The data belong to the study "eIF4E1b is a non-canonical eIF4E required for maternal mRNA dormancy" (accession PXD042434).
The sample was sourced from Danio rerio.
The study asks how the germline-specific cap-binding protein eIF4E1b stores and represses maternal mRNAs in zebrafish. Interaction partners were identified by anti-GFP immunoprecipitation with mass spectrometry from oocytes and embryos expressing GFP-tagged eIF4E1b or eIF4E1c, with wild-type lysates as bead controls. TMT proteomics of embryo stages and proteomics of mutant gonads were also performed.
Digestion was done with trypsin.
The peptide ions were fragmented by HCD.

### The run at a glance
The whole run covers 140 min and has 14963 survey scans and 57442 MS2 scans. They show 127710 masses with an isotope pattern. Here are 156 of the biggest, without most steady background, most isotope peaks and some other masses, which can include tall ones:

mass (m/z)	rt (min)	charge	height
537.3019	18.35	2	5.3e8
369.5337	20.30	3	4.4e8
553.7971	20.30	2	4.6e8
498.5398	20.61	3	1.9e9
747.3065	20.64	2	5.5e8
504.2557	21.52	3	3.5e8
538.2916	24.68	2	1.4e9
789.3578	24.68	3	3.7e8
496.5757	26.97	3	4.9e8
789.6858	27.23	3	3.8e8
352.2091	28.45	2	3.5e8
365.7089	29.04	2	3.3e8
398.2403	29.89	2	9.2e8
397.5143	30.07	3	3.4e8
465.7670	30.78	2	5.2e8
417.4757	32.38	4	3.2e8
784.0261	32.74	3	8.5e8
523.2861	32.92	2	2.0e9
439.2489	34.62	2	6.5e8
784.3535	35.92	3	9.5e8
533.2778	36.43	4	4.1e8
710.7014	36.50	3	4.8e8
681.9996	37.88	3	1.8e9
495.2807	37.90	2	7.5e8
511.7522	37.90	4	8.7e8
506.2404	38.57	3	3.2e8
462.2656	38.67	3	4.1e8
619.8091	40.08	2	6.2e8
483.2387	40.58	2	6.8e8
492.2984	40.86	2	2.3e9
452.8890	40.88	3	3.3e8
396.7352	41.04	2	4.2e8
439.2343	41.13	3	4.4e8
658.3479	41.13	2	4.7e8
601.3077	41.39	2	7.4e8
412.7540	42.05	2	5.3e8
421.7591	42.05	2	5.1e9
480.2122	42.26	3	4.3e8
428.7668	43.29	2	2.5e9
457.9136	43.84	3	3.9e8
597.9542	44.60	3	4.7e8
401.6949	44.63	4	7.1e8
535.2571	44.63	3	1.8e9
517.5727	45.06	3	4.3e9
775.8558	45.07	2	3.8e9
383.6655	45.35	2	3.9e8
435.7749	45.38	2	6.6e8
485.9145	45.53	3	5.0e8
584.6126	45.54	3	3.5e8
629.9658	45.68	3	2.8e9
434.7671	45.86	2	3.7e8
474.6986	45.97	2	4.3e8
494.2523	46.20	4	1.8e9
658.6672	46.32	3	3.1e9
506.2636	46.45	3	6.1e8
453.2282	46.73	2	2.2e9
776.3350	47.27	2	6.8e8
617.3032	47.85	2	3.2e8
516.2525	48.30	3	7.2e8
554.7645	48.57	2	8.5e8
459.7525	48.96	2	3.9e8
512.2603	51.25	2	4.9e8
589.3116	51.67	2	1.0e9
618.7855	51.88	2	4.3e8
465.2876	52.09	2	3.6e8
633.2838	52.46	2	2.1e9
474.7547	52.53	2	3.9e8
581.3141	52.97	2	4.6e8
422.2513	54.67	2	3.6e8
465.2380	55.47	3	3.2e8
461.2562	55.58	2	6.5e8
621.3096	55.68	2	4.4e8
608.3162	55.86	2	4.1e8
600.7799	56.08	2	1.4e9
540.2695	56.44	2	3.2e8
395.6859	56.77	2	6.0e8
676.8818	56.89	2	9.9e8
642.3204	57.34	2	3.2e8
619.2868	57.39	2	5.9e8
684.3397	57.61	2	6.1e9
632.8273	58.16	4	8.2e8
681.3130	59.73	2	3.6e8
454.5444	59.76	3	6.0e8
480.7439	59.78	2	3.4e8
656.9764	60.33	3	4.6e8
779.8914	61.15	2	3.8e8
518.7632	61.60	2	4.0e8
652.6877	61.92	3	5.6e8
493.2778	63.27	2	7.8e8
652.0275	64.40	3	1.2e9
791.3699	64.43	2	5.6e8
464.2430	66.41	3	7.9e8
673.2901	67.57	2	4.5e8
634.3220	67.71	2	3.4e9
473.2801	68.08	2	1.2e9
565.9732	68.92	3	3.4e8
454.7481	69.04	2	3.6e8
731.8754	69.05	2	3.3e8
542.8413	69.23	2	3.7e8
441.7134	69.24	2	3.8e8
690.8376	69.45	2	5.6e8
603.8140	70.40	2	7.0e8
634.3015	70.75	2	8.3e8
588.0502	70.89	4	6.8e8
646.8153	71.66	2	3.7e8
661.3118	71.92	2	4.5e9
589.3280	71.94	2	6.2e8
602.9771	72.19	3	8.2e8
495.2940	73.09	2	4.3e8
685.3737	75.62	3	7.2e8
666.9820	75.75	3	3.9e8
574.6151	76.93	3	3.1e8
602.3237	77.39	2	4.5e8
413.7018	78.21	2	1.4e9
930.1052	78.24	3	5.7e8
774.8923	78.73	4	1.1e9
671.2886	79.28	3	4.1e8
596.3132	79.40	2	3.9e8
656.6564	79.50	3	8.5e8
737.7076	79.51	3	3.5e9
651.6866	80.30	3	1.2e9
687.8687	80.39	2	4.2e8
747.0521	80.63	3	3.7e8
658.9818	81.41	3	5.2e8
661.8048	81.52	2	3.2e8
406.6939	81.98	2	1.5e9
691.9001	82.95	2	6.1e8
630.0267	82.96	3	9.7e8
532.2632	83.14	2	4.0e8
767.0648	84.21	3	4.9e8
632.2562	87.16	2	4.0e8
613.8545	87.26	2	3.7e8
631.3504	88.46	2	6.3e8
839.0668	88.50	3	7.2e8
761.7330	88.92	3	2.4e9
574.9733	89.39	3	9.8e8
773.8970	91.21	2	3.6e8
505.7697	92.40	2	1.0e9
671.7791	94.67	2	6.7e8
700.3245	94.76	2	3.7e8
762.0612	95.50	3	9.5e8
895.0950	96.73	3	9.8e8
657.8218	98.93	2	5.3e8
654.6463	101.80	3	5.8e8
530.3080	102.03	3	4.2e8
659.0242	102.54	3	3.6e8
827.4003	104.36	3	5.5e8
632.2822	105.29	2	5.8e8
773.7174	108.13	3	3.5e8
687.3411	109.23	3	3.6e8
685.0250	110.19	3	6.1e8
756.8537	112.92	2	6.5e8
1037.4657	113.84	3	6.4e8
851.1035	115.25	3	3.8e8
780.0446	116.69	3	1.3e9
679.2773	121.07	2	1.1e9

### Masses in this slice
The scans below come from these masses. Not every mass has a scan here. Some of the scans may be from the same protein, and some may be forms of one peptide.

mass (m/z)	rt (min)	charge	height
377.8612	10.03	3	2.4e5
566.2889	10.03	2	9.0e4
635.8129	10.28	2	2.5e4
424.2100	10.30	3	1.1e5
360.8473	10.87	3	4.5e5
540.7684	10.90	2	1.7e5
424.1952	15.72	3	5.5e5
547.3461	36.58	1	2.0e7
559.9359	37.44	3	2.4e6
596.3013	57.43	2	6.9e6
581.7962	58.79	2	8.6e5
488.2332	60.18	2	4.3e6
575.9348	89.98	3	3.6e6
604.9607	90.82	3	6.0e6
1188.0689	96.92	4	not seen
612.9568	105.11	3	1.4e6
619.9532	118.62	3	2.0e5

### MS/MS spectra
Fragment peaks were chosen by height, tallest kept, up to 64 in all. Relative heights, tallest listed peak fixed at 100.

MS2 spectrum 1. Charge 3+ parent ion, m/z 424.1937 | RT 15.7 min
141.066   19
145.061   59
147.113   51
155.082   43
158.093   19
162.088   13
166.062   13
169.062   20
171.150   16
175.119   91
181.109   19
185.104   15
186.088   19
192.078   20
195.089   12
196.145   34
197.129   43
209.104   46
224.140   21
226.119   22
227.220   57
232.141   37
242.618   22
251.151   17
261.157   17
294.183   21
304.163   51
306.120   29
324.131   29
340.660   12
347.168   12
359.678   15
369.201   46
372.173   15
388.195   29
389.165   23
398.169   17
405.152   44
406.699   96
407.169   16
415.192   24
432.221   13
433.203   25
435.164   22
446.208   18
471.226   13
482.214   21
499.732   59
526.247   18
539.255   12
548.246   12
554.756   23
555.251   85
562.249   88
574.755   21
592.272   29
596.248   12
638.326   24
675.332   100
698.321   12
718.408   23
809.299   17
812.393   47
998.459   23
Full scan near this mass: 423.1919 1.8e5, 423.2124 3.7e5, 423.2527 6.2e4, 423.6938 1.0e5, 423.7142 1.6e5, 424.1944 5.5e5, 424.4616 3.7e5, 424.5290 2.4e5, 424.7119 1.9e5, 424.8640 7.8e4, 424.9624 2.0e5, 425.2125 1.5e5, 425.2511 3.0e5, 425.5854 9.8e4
Peak identities: 175.119 = y1 | 304.163 = y2 | 433.203 = y3 | 562.249 = y4 | 675.332 = y5 | 812.393 = y6 | 406.699 = y6(2+) | 471.226 = y7(2+) | 998.459 = y8 | 499.732 = y8(2+) | 592.272 = y10(2+) | 145.061 = b2 | 596.248 = b6 | 158.093 = y1-NH3 | 415.192 = y3-H2O | 554.756 = y9-H2O(2+) | 555.251 = y9-NH3(2+) | 186.088 = internal GQ | 251.151 = internal HL | 306.120 = internal GEH-H2O | 324.131 = internal GEH
Ranking:
* SGQGEHLEEER [99%]

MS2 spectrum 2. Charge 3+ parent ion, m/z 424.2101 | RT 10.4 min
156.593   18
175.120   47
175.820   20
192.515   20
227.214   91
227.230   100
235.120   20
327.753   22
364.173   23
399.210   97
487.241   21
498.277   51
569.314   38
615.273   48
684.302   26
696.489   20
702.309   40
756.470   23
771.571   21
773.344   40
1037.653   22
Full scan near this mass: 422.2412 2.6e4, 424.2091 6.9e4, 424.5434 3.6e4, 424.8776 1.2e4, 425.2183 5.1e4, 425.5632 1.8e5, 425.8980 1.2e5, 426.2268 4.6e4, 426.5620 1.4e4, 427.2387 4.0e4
Peak identities: 175.120 = y1 | 156.593 = y2(2+) | 399.210 = y3 | 498.277 = y4 | 569.314 = y5 | 615.273 = b5 | 702.309 = b6 | 773.344 = b7 | 684.302 = b6-H2O
Ranking:
* EREAESAVSHR [99%]

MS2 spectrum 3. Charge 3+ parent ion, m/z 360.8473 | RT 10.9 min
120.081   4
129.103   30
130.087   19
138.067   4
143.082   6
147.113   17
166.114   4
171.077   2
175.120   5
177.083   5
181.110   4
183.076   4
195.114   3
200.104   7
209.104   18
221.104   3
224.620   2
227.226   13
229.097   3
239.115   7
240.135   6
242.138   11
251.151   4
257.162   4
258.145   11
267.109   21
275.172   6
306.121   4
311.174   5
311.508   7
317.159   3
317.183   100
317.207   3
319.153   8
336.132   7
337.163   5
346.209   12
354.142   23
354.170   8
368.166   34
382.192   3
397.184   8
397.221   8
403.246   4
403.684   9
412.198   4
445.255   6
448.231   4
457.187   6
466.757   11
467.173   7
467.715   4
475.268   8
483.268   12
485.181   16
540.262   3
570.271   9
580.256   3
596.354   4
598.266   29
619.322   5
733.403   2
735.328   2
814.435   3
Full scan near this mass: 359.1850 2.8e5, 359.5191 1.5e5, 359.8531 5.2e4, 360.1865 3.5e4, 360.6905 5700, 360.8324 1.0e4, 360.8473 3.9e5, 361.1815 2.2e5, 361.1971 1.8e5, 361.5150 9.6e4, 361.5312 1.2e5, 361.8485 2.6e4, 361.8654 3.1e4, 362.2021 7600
Peak identities: 147.113 = y1 | 275.172 = y2 | 346.209 = y3 | 483.268 = y4 | 242.138 = y4(2+) | 596.354 = y5 | 267.109 = b2 | 354.142 = b3 | 485.181 = b4 | 598.266 = b5 | 735.328 = b6 | 368.166 = b6(2+) | 403.684 = b7(2+) | 467.715 = b8(2+) | 129.103 = y1-H2O | 130.087 = y1-NH3 | 257.162 = y2-H2O | 258.145 = y2-NH3 | 336.132 = b3-H2O | 467.173 = b4-H2O | 580.256 = b5-H2O | 239.115 = a2 | 457.187 = a4 | 570.271 = a5 | 181.110 = internal HA-CO | 200.104 = internal AQ | 209.104 = internal HA | 251.151 = internal LH | 337.163 = internal HAQ | 382.192 = internal MLH
Ranking:
* HESMLHAQK [99%]

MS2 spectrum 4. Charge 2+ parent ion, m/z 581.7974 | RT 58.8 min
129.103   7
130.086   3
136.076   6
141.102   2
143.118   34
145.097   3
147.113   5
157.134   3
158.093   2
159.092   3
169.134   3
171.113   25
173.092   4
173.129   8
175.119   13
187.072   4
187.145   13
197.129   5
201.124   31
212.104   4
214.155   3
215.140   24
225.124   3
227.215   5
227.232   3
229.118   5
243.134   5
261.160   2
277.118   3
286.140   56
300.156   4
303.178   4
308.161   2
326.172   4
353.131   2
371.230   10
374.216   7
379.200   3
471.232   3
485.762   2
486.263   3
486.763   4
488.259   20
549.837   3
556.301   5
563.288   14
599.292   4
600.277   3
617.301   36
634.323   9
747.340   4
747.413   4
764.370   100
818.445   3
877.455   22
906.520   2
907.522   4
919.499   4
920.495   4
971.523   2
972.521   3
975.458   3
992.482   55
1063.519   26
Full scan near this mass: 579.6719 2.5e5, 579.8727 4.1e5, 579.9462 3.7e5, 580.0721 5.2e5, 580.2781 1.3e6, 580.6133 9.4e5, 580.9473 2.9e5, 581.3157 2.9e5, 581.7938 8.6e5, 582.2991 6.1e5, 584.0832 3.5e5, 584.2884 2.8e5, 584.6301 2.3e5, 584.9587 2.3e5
Peak identities: 175.119 = y1 | 303.178 = y3 | 374.216 = y4 | 488.259 = y5 | 617.301 = y6 | 764.370 = y7 | 877.455 = y8 | 992.482 = y9 | 1063.519 = y10 | 171.113 = b2 | 286.140 = b3 | 158.093 = y1-NH3 | 471.232 = y5-NH3 | 599.292 = y6-H2O | 600.277 = y6-NH3 | 747.340 = y7-NH3 | 975.458 = y9-NH3 | 143.118 = a2 | 187.072 = internal AD | 201.124 = internal DI-CO | 229.118 = internal DI | 261.160 = internal IF | 277.118 = internal FE | 300.156 = internal ADI
Ranking:
* VADIFENAGAR [99%]

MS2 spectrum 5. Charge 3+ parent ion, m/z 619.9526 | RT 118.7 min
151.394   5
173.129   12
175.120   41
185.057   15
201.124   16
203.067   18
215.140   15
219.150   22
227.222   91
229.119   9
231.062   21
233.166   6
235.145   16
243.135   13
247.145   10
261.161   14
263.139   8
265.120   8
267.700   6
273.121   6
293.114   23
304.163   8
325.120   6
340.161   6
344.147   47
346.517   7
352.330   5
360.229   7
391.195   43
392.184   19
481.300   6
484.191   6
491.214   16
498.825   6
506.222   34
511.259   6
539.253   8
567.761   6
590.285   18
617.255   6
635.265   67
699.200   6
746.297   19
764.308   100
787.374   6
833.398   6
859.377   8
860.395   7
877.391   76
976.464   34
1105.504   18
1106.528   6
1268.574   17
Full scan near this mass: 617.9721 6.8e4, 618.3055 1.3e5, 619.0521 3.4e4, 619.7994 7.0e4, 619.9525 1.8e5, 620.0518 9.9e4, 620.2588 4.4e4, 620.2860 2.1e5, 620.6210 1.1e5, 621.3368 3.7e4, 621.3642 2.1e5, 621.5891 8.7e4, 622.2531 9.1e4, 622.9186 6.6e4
Peak identities: 175.120 = y1 | 304.163 = y2 | 391.195 = y3 | 506.222 = y4 | 635.265 = y5 | 764.308 = y6 | 877.391 = y7 | 976.464 = y8 | 1105.504 = y9 | 1268.574 = y10 | 231.062 = b2 | 344.147 = b3 | 491.214 = b4 | 590.285 = b5 | 617.255 = y5-H2O | 746.297 = y6-H2O | 859.377 = y7-H2O | 203.067 = a2 | 201.124 = internal DI-CO | 215.140 = internal LE-CO | 219.150 = internal FV-CO | 229.119 = internal DI | 233.166 = internal IF-CO | 235.145 = internal VY-CO | 243.135 = internal LE | 247.145 = internal FV | 261.161 = internal IF | 263.139 = internal VY | 265.120 = internal YE-CO | 293.114 = internal YE | 360.229 = internal IFV | 392.184 = internal VYE | 539.253 = internal FVYE
Ranking:
* DDIFVYEVLEEDSER [99%]

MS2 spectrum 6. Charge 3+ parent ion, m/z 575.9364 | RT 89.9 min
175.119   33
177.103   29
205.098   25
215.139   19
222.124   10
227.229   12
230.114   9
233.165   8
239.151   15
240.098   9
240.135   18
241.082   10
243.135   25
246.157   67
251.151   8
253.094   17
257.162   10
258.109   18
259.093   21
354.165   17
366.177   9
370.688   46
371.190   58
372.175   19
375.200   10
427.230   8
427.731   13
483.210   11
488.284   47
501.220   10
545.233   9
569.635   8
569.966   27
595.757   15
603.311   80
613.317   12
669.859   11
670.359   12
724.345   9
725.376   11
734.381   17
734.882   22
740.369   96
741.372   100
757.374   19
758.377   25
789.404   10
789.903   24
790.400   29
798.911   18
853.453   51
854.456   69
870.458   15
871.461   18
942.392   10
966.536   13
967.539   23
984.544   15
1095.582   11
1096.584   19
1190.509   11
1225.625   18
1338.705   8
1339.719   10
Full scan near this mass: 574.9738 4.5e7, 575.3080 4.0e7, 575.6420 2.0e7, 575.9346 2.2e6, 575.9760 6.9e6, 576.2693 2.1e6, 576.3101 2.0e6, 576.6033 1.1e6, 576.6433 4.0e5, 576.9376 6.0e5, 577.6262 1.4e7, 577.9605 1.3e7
Peak identities: 175.119 = y1 | 942.392 = y8 | 545.233 = y9(2+) | 1190.509 = y10 | 595.757 = y10(2+) | 205.098 = b2 | 177.103 = a2
Ranking:
* GFAFITFDDHDAVDR [90%]
Further peaks fit a co-eluting peptide: KQELEEILHDLEAR, charge 3, m/z 574.97; its peaks: 246.157 = y2 | 257.162 = b2 | 375.200 = y3 | 488.284 = y4 | 603.311 = y5 | 740.369 = y6 | 757.374 = b6 | 853.453 = y7 | 870.458 = b7 | 966.536 = y8 | 1095.582 = y9

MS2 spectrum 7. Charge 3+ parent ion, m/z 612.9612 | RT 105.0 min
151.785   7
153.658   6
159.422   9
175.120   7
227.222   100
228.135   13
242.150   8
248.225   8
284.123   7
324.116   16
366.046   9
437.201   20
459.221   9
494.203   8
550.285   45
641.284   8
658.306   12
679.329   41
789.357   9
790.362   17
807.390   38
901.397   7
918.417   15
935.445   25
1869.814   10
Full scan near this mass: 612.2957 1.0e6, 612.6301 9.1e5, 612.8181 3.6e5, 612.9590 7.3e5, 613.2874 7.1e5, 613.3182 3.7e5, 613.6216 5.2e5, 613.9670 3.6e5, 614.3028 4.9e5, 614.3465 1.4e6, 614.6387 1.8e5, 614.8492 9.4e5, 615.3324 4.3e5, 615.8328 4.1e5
Peak identities: 175.120 = y1 | 324.116 = y2 | 437.201 = y3 | 550.285 = y4 | 679.329 = y5 | 807.390 = y6 | 935.445 = y7 | 228.135 = b2 | 658.306 = b6 | 790.362 = y6-NH3 | 918.417 = y7-NH3 | 459.221 = y7-H2O(2+) | 641.284 = b6-NH3 | 242.150 = internal LQ
Ranking:
* LNATEEMLQQELLC[+45.9877]R [90%]

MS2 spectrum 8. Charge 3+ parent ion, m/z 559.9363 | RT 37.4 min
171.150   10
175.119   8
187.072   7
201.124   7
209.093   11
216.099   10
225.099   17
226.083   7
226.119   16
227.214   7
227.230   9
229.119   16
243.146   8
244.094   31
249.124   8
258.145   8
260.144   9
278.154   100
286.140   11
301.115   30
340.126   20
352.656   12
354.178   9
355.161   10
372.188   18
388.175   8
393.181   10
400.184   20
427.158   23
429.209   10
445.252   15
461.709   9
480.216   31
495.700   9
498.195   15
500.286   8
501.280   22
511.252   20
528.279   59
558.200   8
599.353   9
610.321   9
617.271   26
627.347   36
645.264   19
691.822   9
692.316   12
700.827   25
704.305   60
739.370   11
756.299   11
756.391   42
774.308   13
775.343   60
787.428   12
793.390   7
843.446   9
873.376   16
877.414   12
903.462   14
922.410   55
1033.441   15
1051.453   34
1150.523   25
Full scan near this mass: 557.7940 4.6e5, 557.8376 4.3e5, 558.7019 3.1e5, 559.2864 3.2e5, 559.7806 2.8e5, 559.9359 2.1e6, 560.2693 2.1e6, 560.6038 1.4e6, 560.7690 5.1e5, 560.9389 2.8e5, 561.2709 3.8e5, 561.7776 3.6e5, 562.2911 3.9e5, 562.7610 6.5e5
Peak identities: 278.154 = y2 | 393.181 = y3 | 480.216 = y4 | 617.271 = y5 | 704.305 = y6 | 352.656 = y6(2+) | 775.343 = y7 | 388.175 = y7(2+) | 922.410 = y8 | 461.709 = y8(2+) | 1051.453 = y9 | 1150.523 = y10 | 243.146 = b2 | 372.188 = b3 | 429.209 = b4 | 528.279 = b5 | 627.347 = b6 | 756.391 = b7 | 903.462 = b8 | 700.827 = b13(2+) | 260.144 = y2-H2O | 1033.441 = y9-H2O | 226.119 = b2-NH3 | 354.178 = b3-H2O | 355.161 = b3-NH3 | 511.252 = b5-NH3 | 610.321 = b6-NH3 | 739.370 = b7-NH3 | 691.822 = b13-H2O(2+) | 692.316 = b13-NH3(2+) | 500.286 = a5 | 599.353 = a6 | 187.072 = internal EG | 201.124 = internal VE-CO | 216.099 = internal NE-CO | 225.099 = internal SH | 226.083 = internal NE-H2O | 229.119 = internal VE | 244.094 = internal NE | 286.140 = internal EGV | 301.115 = internal NEG | 340.126 = internal HSD | 400.184 = internal NEGV | 427.158 = internal SHSD
Ranking:
* KNEGVVEFASHSDMK [99%]

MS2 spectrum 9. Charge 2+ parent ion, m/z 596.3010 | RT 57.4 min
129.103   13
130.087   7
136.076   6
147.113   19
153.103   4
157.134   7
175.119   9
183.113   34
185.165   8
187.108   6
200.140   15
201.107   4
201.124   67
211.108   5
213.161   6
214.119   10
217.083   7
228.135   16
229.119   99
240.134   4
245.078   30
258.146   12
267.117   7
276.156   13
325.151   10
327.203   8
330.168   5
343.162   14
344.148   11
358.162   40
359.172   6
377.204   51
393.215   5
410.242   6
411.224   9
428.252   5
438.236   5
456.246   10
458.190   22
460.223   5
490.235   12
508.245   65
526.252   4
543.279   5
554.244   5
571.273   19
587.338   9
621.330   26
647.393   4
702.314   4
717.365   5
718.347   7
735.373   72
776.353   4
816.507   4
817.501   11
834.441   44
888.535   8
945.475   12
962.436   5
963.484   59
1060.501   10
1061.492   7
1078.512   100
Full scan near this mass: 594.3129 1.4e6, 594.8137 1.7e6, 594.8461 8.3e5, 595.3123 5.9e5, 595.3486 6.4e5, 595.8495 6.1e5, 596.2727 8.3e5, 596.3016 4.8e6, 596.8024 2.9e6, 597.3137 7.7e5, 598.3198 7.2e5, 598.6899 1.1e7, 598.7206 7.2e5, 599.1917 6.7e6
Peak identities: 147.113 = y1 | 276.156 = y2 | 377.204 = y3 | 508.245 = y4 | 621.330 = y5 | 735.373 = y6 | 834.441 = y7 | 963.484 = y8 | 1078.512 = y9 | 229.119 = b2 | 358.162 = b3 | 571.273 = b5 | 129.103 = y1-H2O | 130.087 = y1-NH3 | 258.146 = y2-H2O | 490.235 = y4-H2O | 717.365 = y6-H2O | 718.347 = y6-NH3 | 945.475 = y8-H2O | 1060.501 = y9-H2O | 1061.492 = y9-NH3 | 211.108 = b2-H2O | 554.244 = b5-NH3 | 201.124 = a2 | 330.168 = a3 | 543.279 = a5 | 200.140 = internal NI-CO | 214.119 = internal VN | 217.083 = internal DE-CO | 228.135 = internal NI | 245.078 = internal DE | 325.151 = internal EVN-H2O | 327.203 = internal VNI | 343.162 = internal EVN | 344.148 = internal DEV | 456.246 = internal EVNI | 458.190 = internal DEVN | 460.223 = internal NIMT
Ranking:
* IDEVNIMTEK [99%]

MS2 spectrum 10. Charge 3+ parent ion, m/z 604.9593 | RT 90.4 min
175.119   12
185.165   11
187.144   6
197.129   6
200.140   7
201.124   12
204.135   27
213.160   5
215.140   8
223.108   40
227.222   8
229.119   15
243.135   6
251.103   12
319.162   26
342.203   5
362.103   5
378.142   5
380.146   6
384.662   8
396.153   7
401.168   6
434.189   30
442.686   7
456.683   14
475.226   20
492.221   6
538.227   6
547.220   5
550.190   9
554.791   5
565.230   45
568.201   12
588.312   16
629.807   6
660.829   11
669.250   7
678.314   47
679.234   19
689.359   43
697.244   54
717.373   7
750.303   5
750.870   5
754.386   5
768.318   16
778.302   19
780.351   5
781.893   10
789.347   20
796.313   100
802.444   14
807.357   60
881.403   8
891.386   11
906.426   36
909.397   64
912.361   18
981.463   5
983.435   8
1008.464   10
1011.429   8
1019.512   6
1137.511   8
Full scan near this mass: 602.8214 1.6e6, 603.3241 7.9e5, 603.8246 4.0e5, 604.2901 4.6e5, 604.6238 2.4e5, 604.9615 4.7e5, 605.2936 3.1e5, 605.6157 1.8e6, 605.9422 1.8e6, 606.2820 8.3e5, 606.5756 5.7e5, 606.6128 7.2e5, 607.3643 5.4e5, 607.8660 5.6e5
Peak identities: -
Ranking: not identified

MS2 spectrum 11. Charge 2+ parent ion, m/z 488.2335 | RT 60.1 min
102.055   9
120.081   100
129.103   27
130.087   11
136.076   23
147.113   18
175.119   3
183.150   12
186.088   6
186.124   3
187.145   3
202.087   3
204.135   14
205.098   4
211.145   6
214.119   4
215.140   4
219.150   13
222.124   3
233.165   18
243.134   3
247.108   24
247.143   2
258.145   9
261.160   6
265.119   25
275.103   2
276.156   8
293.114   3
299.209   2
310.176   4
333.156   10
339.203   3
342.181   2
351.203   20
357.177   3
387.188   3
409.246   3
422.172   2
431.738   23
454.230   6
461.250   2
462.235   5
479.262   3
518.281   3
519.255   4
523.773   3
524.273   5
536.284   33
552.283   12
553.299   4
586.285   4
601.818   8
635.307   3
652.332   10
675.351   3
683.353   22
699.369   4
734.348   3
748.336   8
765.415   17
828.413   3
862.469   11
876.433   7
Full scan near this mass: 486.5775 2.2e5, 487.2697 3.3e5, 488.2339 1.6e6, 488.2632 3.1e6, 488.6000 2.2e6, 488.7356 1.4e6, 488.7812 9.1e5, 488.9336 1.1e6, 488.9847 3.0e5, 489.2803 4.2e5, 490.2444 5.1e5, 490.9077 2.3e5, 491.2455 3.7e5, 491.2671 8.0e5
Peak identities: 147.113 = y1 | 204.135 = y2 | 351.203 = y3 | 479.262 = y4 | 536.284 = y5 | 683.353 = y6 | 342.181 = y6(2+) | 293.114 = b2 | 129.103 = y1-H2O | 130.087 = y1-NH3 | 186.124 = y2-H2O | 461.250 = y4-H2O | 462.235 = y4-NH3 | 519.255 = y5-NH3 | 275.103 = b2-H2O | 422.172 = b3-H2O | 102.055 = a1 | 265.119 = a2 | 186.088 = internal GQ | 205.098 = internal FG | 333.156 = internal FGQ | 120.081 = imm(F) | 136.076 = imm(Y)
Ranking:
* EYFGQFGK [95%]

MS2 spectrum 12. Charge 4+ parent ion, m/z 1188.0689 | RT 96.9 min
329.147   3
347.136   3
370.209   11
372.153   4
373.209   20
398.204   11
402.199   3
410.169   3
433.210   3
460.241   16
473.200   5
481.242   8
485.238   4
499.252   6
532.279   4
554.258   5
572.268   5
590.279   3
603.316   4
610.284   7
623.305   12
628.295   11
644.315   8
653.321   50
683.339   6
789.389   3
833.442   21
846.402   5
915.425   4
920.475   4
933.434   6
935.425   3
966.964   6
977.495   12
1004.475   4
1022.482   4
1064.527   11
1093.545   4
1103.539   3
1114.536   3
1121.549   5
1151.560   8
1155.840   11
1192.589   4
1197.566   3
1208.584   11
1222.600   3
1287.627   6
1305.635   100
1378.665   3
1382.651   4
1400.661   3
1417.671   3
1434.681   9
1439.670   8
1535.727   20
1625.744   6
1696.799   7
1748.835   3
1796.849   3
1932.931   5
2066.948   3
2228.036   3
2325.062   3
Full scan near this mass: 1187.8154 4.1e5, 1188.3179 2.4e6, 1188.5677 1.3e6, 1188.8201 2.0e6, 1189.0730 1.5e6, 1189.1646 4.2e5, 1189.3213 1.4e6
Peak identities: -
Ranking: unknown

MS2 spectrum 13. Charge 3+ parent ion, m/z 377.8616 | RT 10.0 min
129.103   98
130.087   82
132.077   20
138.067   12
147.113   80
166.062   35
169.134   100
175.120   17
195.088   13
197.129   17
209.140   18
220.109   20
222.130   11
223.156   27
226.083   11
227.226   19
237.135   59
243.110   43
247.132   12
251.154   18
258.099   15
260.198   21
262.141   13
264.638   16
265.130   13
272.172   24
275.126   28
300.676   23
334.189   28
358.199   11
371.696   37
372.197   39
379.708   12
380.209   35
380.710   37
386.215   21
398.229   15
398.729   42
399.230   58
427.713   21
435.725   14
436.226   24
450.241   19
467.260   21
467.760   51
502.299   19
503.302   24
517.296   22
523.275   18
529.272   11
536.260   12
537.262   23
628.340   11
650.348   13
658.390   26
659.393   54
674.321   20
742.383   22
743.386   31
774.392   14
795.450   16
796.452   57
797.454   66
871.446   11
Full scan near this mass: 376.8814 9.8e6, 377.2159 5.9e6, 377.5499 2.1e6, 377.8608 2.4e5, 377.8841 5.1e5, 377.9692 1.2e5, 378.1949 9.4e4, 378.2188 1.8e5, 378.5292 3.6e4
Peak identities: 175.120 = y1 | 272.172 = y2 | 386.215 = y3 | 523.275 = y4 | 262.141 = y4(2+) | 251.154 = b2 | 223.156 = a2
Ranking:
* HLAATDHNPR [90%]

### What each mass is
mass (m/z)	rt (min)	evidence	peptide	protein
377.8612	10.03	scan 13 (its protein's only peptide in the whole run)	HLAATDHNPR	acot20 (rests on one peptide)
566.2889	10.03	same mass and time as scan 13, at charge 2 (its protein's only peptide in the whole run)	HLAATDHNPR	acot20 (rests on one peptide)
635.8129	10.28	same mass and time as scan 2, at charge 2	EREAESAVSHR	hnrnpa1a
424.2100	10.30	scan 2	EREAESAVSHR	hnrnpa1a
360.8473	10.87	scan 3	HESMLHAQK	usp4
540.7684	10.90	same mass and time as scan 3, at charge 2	HESMLHAQK	usp4
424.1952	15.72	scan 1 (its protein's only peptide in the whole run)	SGQGEHLEEER	adck2 (rests on one peptide)
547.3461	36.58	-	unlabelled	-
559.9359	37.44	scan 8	KNEGVVEFASHSDMK	srsf5a
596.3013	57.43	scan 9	IDEVNIMTEK	hnrnpa1a
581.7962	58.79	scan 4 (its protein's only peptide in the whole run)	VADIFENAGAR	qrsl1 (rests on one peptide)
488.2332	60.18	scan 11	EYFGQFGK	hnrnpa1a
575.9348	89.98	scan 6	GFAFITFDDHDAVDR	hnrnpa1a
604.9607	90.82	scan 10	unlabelled	-
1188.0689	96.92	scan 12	unlabelled	-
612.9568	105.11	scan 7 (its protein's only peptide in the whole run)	LNATEEMLQQELLC[+45.9877]R	ppfibp1b (rests on one peptide)
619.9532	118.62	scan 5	DDIFVYEVLEEDSER	usp4

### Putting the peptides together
- Scans 2, 6, 9 and 11: 4 peptides of Heterogeneous nuclear ribonucleoprotein A1a isoform X1 (hnrnpa1a, A0A8M9QHJ0). These scans cover residues 10-20, 147-164 and 171-185 of its 417 residues.
- Scans 3 and 5: 2 peptides of Ubiquitin carboxyl-terminal hydrolase 4 (usp4, E7EZD6). These scans cover residues 577-591 and 821-829 of its 1009 residues.